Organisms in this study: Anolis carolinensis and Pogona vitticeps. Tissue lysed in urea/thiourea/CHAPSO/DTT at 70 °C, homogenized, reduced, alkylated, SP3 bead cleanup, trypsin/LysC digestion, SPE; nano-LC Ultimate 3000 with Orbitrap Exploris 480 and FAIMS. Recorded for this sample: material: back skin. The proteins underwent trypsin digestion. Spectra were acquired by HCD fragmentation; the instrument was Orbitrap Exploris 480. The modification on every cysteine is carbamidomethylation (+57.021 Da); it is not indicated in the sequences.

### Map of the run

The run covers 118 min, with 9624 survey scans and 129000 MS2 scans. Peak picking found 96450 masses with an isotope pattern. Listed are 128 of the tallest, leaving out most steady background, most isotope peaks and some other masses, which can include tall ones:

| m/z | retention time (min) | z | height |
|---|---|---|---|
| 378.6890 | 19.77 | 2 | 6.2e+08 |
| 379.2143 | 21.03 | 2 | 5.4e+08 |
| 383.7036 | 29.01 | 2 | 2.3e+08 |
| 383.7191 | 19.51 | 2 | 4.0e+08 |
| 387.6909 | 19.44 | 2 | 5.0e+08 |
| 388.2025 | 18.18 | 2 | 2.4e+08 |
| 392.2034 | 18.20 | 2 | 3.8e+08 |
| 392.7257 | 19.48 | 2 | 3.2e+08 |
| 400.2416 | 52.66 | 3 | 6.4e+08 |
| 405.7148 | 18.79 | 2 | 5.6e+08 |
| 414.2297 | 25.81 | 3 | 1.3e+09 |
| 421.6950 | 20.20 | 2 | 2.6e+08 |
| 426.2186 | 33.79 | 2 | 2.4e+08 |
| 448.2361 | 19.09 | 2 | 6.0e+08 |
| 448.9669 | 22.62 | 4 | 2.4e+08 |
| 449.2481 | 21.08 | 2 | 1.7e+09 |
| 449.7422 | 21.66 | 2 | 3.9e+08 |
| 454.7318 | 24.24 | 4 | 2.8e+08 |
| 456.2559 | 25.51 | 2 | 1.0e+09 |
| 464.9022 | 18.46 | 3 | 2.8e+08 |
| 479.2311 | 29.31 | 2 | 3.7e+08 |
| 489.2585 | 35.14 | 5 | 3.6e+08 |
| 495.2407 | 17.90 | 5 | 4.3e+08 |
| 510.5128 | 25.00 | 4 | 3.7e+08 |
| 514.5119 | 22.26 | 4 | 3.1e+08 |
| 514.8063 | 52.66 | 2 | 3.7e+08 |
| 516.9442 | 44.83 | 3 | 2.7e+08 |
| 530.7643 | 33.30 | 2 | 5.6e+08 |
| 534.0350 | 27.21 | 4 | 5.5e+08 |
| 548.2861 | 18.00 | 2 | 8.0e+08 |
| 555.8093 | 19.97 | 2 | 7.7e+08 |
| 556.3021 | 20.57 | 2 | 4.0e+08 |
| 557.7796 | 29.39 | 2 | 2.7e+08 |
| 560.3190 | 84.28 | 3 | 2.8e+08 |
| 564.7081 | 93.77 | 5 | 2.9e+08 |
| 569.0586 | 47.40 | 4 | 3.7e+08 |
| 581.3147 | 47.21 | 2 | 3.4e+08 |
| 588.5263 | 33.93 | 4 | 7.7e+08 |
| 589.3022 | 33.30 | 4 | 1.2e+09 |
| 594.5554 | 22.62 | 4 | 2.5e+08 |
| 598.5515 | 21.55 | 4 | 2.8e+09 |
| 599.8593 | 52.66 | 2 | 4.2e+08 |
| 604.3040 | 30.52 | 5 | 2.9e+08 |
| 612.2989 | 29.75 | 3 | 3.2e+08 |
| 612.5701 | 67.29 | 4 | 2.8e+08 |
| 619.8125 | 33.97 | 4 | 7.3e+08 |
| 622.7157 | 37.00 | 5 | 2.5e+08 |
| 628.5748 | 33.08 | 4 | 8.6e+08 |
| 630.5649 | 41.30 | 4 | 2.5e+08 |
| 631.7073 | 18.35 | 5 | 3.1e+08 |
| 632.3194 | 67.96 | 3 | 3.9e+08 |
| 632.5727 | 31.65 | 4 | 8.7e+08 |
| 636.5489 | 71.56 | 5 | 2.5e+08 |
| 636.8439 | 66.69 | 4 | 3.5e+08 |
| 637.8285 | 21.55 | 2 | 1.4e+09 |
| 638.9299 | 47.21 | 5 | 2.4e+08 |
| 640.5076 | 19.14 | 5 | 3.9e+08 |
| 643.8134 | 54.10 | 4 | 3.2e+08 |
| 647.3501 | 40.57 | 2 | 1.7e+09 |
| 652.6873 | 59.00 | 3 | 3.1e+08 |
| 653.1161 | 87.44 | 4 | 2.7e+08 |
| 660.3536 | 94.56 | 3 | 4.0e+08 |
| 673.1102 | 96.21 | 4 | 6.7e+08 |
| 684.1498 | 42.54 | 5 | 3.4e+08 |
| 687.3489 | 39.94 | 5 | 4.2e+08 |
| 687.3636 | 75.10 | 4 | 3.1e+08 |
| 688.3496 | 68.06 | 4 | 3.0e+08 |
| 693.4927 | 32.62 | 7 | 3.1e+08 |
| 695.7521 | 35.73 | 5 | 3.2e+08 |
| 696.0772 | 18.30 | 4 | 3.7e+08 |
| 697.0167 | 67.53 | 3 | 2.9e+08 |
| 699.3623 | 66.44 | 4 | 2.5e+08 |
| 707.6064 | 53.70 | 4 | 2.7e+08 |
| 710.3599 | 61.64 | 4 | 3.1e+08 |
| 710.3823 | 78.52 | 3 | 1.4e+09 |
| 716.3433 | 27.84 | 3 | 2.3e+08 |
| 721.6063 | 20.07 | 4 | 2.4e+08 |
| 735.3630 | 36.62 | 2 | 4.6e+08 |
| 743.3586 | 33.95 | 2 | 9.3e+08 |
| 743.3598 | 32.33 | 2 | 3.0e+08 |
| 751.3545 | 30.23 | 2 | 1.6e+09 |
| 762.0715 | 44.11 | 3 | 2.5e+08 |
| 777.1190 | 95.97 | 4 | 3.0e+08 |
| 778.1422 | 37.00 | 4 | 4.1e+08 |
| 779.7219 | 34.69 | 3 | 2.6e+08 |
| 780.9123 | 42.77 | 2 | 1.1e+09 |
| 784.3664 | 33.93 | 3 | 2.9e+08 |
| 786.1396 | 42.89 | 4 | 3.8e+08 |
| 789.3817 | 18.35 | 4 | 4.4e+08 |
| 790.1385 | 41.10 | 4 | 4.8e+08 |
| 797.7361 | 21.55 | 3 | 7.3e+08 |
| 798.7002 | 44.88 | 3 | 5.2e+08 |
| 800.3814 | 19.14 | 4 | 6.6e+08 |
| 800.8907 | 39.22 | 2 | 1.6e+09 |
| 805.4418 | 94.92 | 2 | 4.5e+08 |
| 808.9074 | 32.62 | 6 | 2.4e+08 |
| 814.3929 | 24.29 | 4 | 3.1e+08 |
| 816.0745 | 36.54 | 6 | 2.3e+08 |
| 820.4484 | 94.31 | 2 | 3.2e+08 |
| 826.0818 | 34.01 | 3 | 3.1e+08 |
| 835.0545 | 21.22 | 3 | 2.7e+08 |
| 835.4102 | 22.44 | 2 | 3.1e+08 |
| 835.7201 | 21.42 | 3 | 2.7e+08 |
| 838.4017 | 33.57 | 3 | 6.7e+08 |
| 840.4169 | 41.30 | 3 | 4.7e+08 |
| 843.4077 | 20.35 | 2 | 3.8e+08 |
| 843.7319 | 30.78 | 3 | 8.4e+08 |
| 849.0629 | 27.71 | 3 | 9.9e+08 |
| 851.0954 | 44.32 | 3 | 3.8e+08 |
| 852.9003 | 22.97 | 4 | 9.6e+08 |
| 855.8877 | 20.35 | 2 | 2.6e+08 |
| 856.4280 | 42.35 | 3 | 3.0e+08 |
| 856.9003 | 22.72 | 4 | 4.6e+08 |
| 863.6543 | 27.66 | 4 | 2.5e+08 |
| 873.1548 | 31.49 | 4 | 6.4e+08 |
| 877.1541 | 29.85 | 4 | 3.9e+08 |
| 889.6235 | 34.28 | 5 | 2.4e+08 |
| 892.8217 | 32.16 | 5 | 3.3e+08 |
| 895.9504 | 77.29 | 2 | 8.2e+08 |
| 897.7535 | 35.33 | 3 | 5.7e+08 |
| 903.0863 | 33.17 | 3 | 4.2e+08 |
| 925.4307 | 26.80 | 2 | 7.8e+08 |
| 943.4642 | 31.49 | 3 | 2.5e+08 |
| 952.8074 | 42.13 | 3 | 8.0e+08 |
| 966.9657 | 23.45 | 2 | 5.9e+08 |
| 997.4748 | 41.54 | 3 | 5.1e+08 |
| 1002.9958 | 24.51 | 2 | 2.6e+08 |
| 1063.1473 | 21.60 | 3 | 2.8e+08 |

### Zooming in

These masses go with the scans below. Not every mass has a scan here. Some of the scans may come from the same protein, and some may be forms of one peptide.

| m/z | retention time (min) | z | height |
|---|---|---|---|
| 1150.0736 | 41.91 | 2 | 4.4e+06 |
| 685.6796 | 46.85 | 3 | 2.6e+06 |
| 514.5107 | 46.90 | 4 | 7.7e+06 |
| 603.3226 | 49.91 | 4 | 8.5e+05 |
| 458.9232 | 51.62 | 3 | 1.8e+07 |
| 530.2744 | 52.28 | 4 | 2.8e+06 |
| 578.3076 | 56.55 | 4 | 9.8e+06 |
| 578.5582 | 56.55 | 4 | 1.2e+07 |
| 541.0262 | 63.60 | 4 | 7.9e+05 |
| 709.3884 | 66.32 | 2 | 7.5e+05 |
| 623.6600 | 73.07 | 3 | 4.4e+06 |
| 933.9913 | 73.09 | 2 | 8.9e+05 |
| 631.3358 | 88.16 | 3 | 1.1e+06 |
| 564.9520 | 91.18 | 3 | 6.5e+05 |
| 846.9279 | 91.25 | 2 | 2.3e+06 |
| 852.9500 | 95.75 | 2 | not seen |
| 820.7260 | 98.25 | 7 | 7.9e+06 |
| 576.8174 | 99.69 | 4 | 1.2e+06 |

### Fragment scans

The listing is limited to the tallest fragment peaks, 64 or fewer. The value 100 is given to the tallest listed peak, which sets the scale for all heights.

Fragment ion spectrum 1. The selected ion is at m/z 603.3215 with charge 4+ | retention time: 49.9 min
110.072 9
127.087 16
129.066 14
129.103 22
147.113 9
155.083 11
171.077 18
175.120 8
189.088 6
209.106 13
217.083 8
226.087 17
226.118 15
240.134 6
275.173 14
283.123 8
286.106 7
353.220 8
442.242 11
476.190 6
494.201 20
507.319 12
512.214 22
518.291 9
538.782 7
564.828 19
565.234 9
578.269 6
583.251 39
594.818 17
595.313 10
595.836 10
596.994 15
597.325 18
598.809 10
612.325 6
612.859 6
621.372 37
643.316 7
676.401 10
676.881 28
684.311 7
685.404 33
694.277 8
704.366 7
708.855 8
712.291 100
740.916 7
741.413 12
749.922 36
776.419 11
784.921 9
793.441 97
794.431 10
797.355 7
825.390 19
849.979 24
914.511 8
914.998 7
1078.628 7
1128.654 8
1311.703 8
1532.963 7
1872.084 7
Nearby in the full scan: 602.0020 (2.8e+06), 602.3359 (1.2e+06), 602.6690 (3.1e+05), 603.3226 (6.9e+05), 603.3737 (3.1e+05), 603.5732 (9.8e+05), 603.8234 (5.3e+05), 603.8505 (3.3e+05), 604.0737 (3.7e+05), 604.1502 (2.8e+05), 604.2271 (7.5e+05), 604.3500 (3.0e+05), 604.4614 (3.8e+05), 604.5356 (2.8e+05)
Labelled peaks: immonium H (110.072); y1-H2O (129.103); y1 (147.113); internal ST-H2O (171.077); internal ST (189.088); b2 (209.106); internal SE (217.083); y2 (275.173); b6-H2O 2+ (283.123); b5-H2O (494.201); y8 2+ (507.319); b5 (512.214); y9 2+ (564.828); b6-H2O (565.234); b6 (583.251); parent-H2O 4+ (598.809); y10-NH3 2+ (612.859); y10 2+ (621.372); y11-H2O 2+ (676.401); y11-NH3 2+ (676.881); y11 2+ (685.404); b7-H2O (694.277); b7 (712.291); y12-H2O 2+ (740.916); y12-NH3 2+ (741.413); y12 2+ (749.922); y13-NH3 2+ (784.921); y13 2+ (793.441); b8 (825.390); y14 2+ (849.979); y15 2+ (914.511); y9 (1128.654)
Putative peptide: HADSTAELSEQIDNLQRVKQK
Chance of being right: 90%

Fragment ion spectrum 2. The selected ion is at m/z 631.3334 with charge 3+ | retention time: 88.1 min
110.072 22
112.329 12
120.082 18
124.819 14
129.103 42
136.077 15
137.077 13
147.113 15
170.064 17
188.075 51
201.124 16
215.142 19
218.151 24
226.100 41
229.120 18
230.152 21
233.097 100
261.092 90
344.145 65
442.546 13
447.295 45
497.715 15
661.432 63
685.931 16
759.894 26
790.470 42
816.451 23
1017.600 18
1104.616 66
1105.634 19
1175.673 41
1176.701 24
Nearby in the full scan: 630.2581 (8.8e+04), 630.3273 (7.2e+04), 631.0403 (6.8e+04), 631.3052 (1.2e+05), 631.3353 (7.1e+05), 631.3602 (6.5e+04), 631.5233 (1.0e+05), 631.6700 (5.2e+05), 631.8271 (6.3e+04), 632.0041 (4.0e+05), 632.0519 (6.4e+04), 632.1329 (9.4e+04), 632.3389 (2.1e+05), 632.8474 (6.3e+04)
Labelled peaks: y1-H2O (129.103); y1 (147.113); y2-NH3 (201.124); internal TI (215.142); y2 (218.151); internal ID (229.120); internal TK (230.152); a2 (233.097); b2 (261.092); internal IDD (344.145); y4 (447.295); y6 (661.432); y7 (790.470); y15 2+ (816.451); y9 (1017.600); y11 (1175.673)
Putative peptide: MEIDDLASNLETITKAK
Chance of being right: 99%

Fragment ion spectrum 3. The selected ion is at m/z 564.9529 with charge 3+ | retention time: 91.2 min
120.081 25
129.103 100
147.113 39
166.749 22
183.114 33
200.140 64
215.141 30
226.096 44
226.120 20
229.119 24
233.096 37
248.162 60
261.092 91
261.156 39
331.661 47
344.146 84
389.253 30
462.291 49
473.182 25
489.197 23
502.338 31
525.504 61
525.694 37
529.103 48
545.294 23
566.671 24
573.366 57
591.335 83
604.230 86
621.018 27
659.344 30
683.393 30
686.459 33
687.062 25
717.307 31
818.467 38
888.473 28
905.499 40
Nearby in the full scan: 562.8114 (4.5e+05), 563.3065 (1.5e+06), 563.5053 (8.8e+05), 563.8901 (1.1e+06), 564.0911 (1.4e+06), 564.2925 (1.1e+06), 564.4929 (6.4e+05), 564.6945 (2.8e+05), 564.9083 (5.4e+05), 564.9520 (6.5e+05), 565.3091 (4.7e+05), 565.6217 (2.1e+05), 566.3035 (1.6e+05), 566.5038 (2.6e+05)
Against scan 2, the neutral mass is about 199.14 Da lighter. Recurring here: scan 2's b2 and y1. Shifted by that mass: that scan's y4 to 248.162 (y2 here), y6 to 462.291 (y4 here), y7 to 591.335 (y5 here), y9 to 818.467 (y7 here).
Labelled peaks: y1-H2O (129.103); y1 (147.113); a2 (233.096); y2 (248.162); b2 (261.092); internal IDD (344.146); y4 (462.291); b4 (489.197); y5 (591.335); b5 (604.230); b6 (717.307); y7 (818.467); y8-NH3 (888.473); y8 (905.499)
Putative peptide: MEIDDLASNLETITK
Chance of being right: 99%

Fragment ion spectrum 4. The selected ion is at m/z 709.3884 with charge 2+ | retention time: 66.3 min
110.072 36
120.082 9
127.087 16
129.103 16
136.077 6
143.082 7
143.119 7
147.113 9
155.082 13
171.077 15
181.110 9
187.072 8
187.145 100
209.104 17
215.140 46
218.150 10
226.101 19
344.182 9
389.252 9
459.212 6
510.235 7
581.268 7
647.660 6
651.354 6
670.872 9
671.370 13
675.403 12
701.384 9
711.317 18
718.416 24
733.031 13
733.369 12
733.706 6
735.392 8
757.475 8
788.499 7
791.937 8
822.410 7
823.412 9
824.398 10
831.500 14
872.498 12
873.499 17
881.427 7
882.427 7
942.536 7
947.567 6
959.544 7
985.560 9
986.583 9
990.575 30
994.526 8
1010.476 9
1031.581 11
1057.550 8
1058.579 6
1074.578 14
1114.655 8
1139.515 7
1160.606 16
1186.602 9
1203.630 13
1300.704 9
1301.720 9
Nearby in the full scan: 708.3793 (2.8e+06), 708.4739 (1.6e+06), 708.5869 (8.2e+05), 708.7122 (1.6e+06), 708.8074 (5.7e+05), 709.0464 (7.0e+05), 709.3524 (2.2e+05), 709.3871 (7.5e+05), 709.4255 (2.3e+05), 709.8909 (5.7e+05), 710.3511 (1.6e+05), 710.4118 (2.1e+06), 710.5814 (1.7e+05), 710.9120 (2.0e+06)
Labelled peaks: y1-H2O (129.103); y1 (147.113); a2 (187.145); b2 (215.140); y2 (218.150); b3 (344.182); y3 (389.252); b4 (459.212); y6-NH3 (701.384); y6 (718.416); y7 (831.500); y8-NH3 (942.536); y8 (959.544); y9-NH3 (1057.550); y9 (1074.578); y10-NH3 (1186.602); y10 (1203.630)
Putative peptide: TLEDQLSELK[+43.0058]AK
Chance of being right: 90%

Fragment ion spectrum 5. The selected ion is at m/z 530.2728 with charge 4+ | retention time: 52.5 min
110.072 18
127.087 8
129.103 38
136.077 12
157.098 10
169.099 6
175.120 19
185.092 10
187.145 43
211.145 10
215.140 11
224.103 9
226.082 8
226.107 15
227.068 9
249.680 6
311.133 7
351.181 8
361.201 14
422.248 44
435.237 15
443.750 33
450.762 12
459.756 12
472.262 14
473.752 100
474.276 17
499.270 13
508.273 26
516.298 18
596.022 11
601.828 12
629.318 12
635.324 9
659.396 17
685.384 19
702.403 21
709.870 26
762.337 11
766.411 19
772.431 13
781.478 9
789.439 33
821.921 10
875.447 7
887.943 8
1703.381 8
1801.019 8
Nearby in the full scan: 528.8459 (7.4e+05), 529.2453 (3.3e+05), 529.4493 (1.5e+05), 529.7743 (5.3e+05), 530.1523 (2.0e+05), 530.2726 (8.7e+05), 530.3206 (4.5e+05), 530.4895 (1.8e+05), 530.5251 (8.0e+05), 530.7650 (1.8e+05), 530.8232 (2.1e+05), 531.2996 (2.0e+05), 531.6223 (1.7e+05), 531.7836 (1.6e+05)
Labelled peaks: y1 (175.120); a2 (187.145); b2 (215.140); y10 2+ (601.828); y16 3+ (635.324); y12 2+ (709.870); y6 (762.337); y13 2+ (766.411); y14-NH3 2+ (821.921); y15 2+ (887.943)
Putative peptide: TLEDQLSELKAKSEENQR
Chance of being right: 90%

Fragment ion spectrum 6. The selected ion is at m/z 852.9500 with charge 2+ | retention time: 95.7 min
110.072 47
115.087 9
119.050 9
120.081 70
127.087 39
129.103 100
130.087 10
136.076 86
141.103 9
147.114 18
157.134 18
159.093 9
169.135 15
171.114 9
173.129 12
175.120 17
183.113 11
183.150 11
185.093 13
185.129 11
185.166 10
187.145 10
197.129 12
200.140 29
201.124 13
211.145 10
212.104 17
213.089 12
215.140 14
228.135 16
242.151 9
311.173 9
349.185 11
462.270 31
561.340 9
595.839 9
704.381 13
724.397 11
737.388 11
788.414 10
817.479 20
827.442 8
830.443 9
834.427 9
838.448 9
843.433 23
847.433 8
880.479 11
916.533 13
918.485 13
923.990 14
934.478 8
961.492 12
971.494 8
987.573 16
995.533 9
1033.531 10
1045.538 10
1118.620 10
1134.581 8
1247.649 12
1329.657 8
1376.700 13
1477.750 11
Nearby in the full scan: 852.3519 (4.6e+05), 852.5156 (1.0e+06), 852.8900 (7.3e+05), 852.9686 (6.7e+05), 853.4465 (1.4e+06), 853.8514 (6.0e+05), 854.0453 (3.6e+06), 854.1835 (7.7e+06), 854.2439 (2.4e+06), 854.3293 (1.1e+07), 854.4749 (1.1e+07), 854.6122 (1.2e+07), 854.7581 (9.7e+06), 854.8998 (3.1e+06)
Labelled peaks: y1-H2O (129.103); y1-NH3 (130.087); y1 (147.114); a2 (200.140); b2 (228.135); b3-H2O (311.173); y6 (704.381); y7 (817.479); y8 (916.533); y9 (987.573); y10 (1118.620); y11 (1247.649); y12 (1376.700); y13 (1477.750)
Putative peptide: NLTEEMAVLDETIVK
Chance of being right: 90%

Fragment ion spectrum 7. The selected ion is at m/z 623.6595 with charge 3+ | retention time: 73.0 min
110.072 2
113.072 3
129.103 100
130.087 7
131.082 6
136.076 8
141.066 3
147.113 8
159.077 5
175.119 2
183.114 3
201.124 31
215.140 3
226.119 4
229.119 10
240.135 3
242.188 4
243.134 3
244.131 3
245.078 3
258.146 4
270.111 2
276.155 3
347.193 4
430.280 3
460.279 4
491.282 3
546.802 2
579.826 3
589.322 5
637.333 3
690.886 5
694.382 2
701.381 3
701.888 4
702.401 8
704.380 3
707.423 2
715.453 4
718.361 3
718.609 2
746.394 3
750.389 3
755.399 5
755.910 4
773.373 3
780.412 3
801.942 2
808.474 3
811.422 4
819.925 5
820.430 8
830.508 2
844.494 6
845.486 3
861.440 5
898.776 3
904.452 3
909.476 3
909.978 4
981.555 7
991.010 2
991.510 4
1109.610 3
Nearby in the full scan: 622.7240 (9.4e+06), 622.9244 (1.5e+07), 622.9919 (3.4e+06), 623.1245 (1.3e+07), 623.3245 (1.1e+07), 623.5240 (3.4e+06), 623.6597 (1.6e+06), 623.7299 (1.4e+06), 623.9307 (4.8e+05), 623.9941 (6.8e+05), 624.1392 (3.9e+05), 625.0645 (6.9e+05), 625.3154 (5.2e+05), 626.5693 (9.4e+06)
Labelled peaks: immonium H (110.072); y1 (175.119); a2 (201.124); b2 (229.119); y4 (430.280); y9 2+ (491.282); y10-NH3 2+ (546.802); y13 2+ (690.886); y7 (715.453); y14-H2O 2+ (746.394); y14 2+ (755.399); y15-NH3 2+ (811.422); y15 2+ (819.925); y15 2+ M+1 (820.430); y8 (844.494); y9 (981.555); y10 (1109.610)
Putative peptide: DLEESALQHEATIAALR as its M+2 isotope
Chance of being right: 99%

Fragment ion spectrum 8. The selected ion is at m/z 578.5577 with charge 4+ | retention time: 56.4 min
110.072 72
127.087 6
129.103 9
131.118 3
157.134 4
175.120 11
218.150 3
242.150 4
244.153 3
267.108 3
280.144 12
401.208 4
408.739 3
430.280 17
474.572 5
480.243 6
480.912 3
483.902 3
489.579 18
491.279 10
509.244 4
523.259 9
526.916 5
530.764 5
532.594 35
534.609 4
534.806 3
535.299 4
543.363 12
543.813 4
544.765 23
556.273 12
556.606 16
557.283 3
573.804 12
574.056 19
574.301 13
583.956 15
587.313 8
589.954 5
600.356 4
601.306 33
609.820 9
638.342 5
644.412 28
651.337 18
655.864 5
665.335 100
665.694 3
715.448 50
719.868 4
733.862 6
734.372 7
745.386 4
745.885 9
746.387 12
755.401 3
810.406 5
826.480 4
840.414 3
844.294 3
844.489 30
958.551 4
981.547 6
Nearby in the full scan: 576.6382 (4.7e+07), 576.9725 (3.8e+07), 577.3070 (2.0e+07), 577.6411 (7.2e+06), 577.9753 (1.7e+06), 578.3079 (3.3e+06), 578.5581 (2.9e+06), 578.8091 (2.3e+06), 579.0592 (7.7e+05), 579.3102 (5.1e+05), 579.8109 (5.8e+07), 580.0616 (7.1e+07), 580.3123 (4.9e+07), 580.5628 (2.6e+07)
Labelled peaks: immonium H (110.072); y1 (175.120); internal LQ (242.150); internal HE (267.108); b4 2+ (280.144); b6 2+ (401.208); y4 (430.280); b12 3+ (489.579); y9 2+ (491.279); b8 2+ (509.244); b13 3+ (532.594); y5 (543.363); b9 2+ (544.765); b14 3+ (556.273); b14 3+ M+1 (556.606); parent-H2O 4+ (573.804); parent-NH3 4+ (574.056); b15 3+ (589.954); b10 2+ (601.306); y6 (644.412); b11 2+ (665.335); y7 (715.448); b12 2+ (733.862); y14 2+ (755.401); y8-H2O (826.480); y8 (844.489); y9 (981.547)
Putative peptide: MRRDLEESALQHEATIAALR as its M+1 isotope
Chance of being right: 99%

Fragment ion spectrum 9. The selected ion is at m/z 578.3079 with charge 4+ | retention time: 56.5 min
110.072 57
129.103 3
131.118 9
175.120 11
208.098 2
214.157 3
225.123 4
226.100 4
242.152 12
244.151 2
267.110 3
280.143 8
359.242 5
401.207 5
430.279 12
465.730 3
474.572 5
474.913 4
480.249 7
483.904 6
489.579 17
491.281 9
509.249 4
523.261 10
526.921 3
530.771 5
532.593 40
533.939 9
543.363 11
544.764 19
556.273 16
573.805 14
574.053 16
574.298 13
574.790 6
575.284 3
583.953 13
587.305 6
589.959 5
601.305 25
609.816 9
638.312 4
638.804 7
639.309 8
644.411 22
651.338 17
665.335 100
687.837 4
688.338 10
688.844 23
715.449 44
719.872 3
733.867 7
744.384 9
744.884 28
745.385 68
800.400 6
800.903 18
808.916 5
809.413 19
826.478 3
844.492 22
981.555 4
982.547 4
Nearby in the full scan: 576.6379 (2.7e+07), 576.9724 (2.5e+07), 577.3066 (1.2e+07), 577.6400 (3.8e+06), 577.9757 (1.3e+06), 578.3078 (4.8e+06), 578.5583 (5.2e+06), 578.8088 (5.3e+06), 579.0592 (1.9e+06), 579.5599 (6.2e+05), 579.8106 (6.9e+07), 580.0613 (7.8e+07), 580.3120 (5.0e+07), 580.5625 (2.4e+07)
Labelled peaks: immonium H (110.072); y1 (175.120); internal LQ-CO (214.157); internal LQ (242.152); internal HE (267.110); b4 2+ (280.143); y3 (359.242); b6 2+ (401.207); y4 (430.279); b7 2+ (465.730); b12 3+ (489.579); y9 2+ (491.281); b8 2+ (509.249); b13 3+ (532.593); y5 (543.363); b9 2+ (544.764); b14 3+ (556.273); parent-H2O 4+ (573.805); parent-NH3 4+ (574.053); b15 3+ (589.959); b10 2+ (601.305); y6 (644.411); b11 2+ (665.335); y7 (715.449); b12 2+ (733.867); y8-H2O (826.478); y8 (844.492); y9 (981.555)
Putative peptide: MRRDLEESALQHEATIAALR
Chance of being right: 99%

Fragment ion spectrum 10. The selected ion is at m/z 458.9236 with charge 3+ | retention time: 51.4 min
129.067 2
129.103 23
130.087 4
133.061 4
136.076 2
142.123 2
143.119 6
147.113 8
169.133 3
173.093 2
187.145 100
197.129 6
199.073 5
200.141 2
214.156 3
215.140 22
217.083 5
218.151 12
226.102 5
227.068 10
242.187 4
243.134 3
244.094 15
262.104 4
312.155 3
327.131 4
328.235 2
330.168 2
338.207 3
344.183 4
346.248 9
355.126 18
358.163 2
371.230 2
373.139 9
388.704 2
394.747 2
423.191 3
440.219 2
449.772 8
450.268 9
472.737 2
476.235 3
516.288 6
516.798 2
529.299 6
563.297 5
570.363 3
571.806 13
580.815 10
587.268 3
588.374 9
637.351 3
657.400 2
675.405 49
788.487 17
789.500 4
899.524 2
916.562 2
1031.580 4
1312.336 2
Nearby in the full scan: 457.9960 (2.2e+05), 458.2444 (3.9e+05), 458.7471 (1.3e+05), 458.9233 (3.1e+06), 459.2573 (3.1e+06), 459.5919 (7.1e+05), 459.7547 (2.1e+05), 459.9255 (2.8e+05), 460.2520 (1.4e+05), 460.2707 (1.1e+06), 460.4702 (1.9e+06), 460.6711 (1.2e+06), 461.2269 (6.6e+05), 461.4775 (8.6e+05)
Relative to scan 4, the neutral mass is about 43.01 Da lighter. Shared peaks include scan 4's b2, b3, y1 and y2. Moved by the same mass: scan 4's y3 to 346.248, y6 to 675.405, y7 to 788.487, y9 to 1031.580.
Labelled peaks: y1-H2O (129.103); y1-NH3 (130.087); y1 (147.113); a2 (187.145); b2-H2O (197.129); internal SE-H2O (199.073); y2-H2O (200.141); b2 (215.140); internal SE (217.083); y2 (218.151); internal LK (242.187); internal LE (243.134); internal DQ (244.094); internal LSE-H2O (312.155); y3-H2O (328.235); internal LSE (330.168); y6 2+ (338.207); b3 (344.183); y3 (346.248); internal EDQ-H2O (355.126); internal LED (358.163); internal ELK (371.230); internal EDQ (373.139); y7 2+ (394.747); y8-H2O 2+ (449.772); y8-NH3 2+ (450.268); y9 2+ (516.288); y5-H2O (570.363); y10-H2O 2+ (571.806); y10 2+ (580.815); b5 (587.268); y5 (588.374); y11 2+ (637.351); y6-H2O (657.400); y6 (675.405); y7 (788.487); y8-NH3 (899.524); y8 (916.562); y9 (1031.580)
Putative peptide: TLEDQLSELKAK
Chance of being right: 99%

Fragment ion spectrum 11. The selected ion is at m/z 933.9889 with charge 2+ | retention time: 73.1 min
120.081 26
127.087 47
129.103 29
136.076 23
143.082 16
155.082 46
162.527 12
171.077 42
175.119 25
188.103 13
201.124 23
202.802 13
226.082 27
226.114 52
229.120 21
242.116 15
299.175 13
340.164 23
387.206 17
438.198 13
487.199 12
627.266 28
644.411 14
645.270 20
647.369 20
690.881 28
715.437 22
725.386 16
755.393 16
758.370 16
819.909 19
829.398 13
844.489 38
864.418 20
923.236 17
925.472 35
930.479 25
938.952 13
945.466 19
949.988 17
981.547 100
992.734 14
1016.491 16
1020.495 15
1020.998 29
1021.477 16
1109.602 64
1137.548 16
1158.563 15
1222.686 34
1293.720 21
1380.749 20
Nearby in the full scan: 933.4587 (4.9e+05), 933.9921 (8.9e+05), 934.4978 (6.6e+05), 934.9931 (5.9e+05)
Relative to scan 9, the neutral mass is about 443.24 Da lighter. The peaks in common include scan 9's y1, y6, y7, y8 and y9.
Labelled peaks: internal AA (143.082); y1 (175.119); a2 (201.124); b2 (229.120); b4 (487.199); b6-H2O (627.266); y6 (644.411); b6 (645.270); y12 2+ (647.369); y13 2+ (690.881); y7 (715.437); y14 2+ (755.393); b7 (758.370); y8 (844.489); parent-NH3 2+ (925.472); y9 (981.547); y10 (1109.602); y11 (1222.686); y12 (1293.720); y13 (1380.749)
Putative peptide: DLEESALQHEATIAALR
Chance of being right: 99%

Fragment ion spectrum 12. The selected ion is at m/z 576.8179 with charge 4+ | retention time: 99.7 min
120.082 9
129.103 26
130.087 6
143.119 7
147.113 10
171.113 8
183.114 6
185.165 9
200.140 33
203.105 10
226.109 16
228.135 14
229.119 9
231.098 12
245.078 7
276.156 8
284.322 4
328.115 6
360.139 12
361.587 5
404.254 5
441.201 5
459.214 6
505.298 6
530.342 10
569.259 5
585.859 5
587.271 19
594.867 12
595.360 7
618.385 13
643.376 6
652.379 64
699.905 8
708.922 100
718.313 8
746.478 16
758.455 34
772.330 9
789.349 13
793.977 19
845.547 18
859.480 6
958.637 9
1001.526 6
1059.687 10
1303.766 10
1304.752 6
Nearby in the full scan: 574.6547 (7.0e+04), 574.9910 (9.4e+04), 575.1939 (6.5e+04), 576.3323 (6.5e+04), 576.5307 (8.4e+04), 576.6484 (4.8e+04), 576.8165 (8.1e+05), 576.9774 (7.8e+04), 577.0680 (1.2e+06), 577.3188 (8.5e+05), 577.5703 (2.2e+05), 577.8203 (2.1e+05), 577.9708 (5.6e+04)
Compared with scan 6, the neutral mass is about 599.36 Da heavier. Recurring here: that scan's b2 and y1. Shifted by that mass: that scan's y6 to 1303.766 (y11 here).
Labelled peaks: y1-H2O (129.103); y1-NH3 (130.087); internal AV-CO (143.119); y1 (147.113); internal AV (171.113); a2 (200.140); internal TE-CO (203.105); b2 (228.135); internal LD (229.119); internal TE (231.098); internal DE (245.078); y2 (276.156); internal TEE (360.139); y3 (404.254); b4-NH3 (441.201); internal LDET (459.214); y4 (505.298); y9 2+ (530.342); b5-H2O (569.259); y10-H2O 2+ (585.859); b5 (587.271); y10 2+ (594.867); y5 (618.385); y11-H2O 2+ (643.376); y11 2+ (652.379); y12-H2O 2+ (699.905); y12 2+ (708.922); b6 (718.313); y6 (746.478); y13 2+ (758.455); b7-NH3 (772.330); b7 (789.349); y14 2+ (793.977); y7 (845.547); y8 (958.637); y9 (1059.687); y11 (1303.766)
Putative peptide: NLTEEMAVLDETIVKLTKEK
Chance of being right: 99%

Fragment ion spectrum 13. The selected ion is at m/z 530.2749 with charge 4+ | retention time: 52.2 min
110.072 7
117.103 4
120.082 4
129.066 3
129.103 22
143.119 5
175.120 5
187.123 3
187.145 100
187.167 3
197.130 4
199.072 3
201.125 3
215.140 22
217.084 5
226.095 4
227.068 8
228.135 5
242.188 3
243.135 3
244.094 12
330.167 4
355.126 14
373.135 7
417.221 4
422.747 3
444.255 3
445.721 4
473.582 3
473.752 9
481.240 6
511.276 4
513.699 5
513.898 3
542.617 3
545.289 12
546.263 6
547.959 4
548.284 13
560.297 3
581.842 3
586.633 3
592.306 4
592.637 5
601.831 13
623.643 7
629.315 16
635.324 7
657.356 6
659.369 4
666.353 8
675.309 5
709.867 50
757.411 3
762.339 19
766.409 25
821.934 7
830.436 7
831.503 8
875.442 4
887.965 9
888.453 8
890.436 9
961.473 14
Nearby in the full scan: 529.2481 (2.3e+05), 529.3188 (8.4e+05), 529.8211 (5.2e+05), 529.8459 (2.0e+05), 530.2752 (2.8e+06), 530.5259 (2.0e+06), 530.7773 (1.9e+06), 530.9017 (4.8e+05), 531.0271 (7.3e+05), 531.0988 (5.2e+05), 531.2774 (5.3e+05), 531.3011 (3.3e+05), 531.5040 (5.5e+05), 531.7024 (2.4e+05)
The same precursor as scan 5 and at about the same time. Shared peaks include scan 5's b2, y1, y6, y10 2+, y12 2+, y13 2+ and y16 3+.
Labelled peaks: y1 (175.120); a2 (187.145); b2-H2O (197.130); internal SE-H2O (199.072); internal LS (201.125); b2 (215.140); internal SE (217.084); internal LK (242.188); internal LE (243.135); internal DQ (244.094); internal LSE (330.167); internal EDQ-H2O (355.126); internal EDQ (373.135); y3 (417.221); y7 2+ (445.721); y12 3+ (473.582); y8 2+ (481.240); y13 3+ (511.276); y9 2+ (545.289); y4 (546.263); y15 3+ (592.306); y15 3+ M+1 (592.637); y10 2+ (601.831); y16 3+ (635.324); y11 2+ (666.353); y5 (675.309); y12 2+ (709.867); y13-H2O 2+ (757.411); y6 (762.339); y13 2+ (766.409); y14-NH3 2+ (821.934); y14 2+ (830.436); y7 (890.436); y8 (961.473)
Putative peptide: TLEDQLSELKAKSEENQR
Chance of being right: 99%

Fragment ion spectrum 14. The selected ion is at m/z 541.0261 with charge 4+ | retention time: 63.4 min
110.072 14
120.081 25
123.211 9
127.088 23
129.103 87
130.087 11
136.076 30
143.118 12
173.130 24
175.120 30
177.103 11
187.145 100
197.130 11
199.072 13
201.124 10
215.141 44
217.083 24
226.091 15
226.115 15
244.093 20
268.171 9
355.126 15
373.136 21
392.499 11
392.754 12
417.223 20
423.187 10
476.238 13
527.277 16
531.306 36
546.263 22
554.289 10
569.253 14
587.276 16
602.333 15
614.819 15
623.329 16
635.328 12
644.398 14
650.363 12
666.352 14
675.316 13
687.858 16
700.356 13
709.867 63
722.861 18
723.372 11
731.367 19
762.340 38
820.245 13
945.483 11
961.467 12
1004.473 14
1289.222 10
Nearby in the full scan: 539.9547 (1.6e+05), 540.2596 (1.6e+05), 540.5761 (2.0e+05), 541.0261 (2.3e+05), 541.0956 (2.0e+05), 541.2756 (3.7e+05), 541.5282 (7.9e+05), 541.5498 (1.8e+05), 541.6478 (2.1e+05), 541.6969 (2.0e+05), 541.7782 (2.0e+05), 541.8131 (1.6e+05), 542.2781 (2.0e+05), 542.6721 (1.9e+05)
Compared with scan 13, this peptide measures about 43.00 Da heavier. The peaks in common include scan 13's b2, y1, y3, y4, y5 and y6. Shifted by that mass, divided by the ion's charge: scan 13's y8 to 1004.473, y10 2+ to 623.329, y11 2+ to 687.858, y12 2+ to 731.367.
Labelled peaks: y1 (175.120); a2 (187.145); b2-H2O (197.130); b2 (215.141); internal EDQ-H2O (355.126); internal EDQ (373.136); y3 (417.223); y4 (546.263); b5-H2O (569.253); b5 (587.276); b11 2+ (614.819); y10 2+ (623.329); y5 (675.316); y11 2+ (687.858); b6 (700.356); y12-NH3 2+ (722.861); y12 2+ (731.367); y6 (762.340); y8 (1004.473)
Putative peptide: TLEDQLSELKAK[+43.0058]SEENQR
Chance of being right: 60%
Other contenders: TLEDQLSELK[+43.0058]AKSEENQR (25%)

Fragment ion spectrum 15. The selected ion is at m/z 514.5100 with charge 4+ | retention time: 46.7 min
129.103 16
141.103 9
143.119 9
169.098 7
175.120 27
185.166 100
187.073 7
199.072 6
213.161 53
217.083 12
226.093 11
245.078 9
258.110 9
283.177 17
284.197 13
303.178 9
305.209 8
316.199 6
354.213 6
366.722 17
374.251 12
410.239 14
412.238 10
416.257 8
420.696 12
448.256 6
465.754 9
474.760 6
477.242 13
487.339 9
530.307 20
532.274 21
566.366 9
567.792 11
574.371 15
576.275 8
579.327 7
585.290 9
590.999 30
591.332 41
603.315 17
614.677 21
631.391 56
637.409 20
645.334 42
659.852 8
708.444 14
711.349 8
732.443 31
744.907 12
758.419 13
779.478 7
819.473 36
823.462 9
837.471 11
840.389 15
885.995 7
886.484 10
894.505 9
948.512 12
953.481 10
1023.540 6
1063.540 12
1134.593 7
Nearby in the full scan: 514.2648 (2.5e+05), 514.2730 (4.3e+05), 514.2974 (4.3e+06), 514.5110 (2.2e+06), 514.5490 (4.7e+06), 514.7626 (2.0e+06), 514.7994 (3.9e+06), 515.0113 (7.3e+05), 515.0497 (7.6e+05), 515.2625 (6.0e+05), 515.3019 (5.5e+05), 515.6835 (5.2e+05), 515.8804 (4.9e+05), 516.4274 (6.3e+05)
Labelled peaks: y1 (175.120); y2 (303.178); y3 (416.257); b8 2+ (420.696); b9 2+ (477.242); y4 (530.307); b11-H2O 2+ (576.275); b11 2+ (585.290); y5 (645.334); b7 (711.349); y6 (758.419); b8 (840.389); y7 (886.484); b9 (953.481)
Putative peptide: KHADSTAELSEQIDNLQR
Chance of being right: 99%
Probably co-isolated: IVAPGKGILAADESTGSIAKR, charge 4, m/z 514.30; its peaks: b2 (213.161); b3 (284.197); y3 (374.251); y4 (487.339); b6 (566.366); y5 (574.371); y6 (631.391); y7 (732.443); y8 (819.473); y9 (948.512); y10 (1063.540)

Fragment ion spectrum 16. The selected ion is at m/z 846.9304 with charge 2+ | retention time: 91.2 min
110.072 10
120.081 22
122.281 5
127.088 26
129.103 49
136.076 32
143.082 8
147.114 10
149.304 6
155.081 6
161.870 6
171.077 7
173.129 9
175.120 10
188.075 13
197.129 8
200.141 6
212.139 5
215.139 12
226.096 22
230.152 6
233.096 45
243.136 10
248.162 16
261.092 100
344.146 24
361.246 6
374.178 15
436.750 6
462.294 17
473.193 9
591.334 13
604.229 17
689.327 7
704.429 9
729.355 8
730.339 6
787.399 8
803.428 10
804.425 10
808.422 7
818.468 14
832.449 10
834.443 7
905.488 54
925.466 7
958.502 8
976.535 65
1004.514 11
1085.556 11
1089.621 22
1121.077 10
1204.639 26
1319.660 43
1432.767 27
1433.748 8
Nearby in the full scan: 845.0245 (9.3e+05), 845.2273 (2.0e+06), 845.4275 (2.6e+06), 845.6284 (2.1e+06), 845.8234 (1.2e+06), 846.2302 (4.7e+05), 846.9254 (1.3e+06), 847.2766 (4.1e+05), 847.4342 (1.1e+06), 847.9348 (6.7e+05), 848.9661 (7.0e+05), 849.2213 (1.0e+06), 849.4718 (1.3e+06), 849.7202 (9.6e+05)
The same neutral mass as scan 3, in a different charge state and at about the same time. Shared peaks include that scan's b2, b5, y1, y2, y4, y5, y7 and y8.
Labelled peaks: y1-H2O (129.103); y1 (147.114); internal TI-H2O (197.129); internal TI (215.139); y2-H2O (230.152); a2 (233.096); internal EI (243.136); y2 (248.162); b2 (261.092); internal IDD (344.146); y3 (361.246); b3 (374.178); y4 (462.294); internal EIDD (473.193); y5 (591.334); b5 (604.229); y6 (704.429); y7 (818.468); y8 (905.488); y9 (976.535); y10 (1089.621); y11 (1204.639); y12 (1319.660); y13 (1432.767)
Putative peptide: MEIDDLASNLETITK
Chance of being right: 99%

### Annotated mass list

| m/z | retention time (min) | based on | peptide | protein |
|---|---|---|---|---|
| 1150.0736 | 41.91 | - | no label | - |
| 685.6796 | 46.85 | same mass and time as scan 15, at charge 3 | KHADSTAELSEQIDNLQR | Myosin-3 (A0ABM5FM89) |
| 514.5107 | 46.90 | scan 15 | KHADSTAELSEQIDNLQR | Myosin-3 (A0ABM5FM89) |
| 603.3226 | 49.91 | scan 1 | HADSTAELSEQIDNLQRVKQK | Myosin-3 (A0ABM5FM89) |
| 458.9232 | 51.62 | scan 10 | TLEDQLSELKAK | Myosin-3 (A0ABM5FM89) |
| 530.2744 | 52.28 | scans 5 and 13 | TLEDQLSELKAKSEENQR | Myosin-3 (A0ABM5FM89) |
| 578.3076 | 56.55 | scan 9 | MRRDLEESALQHEATIAALR | Myosin-3 (A0ABM5FM89) |
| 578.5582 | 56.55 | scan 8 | MRRDLEESALQHEATIAALR as its M+1 isotope | Myosin-3 (A0ABM5FM89) |
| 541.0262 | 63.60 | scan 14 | TLEDQLSELKAK[+43.0058]SEENQR (site uncertain) | Myosin-3 (A0ABM5FM89) |
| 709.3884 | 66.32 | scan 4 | TLEDQLSELK[+43.0058]AK | Myosin-3 (A0ABM5FM89) |
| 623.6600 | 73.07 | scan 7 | DLEESALQHEATIAALR as its M+2 isotope | Myosin-3 (A0ABM5FM89) |
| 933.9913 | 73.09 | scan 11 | DLEESALQHEATIAALR | Myosin-3 (A0ABM5FM89) |
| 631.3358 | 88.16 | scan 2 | MEIDDLASNLETITKAK | Myosin-3 (A0ABM5FM89) |
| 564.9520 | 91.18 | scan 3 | MEIDDLASNLETITK | Myosin-3 (A0ABM5FM89) |
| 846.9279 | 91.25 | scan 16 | MEIDDLASNLETITK | Myosin-3 (A0ABM5FM89) |
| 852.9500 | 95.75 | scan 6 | NLTEEMAVLDETIVK | Myosin-3 (A0ABM5FM89) |
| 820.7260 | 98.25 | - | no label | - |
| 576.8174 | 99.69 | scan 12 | NLTEEMAVLDETIVKLTKEK | Myosin-3 (A0ABM5FM89) |

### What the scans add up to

- Scans 1, 2, 3, 4, 5, 6, 7, 8, 9, 10, 11, 12, 13, 14, 15 and 16: 10 peptides of Myosin-3 (LOC110075072, A0ABM5FM89). These scans cover residues 1016-1035, 1213-1232, 1234-1255, 1265-1281 and 1290-1307 of its 1977 residues.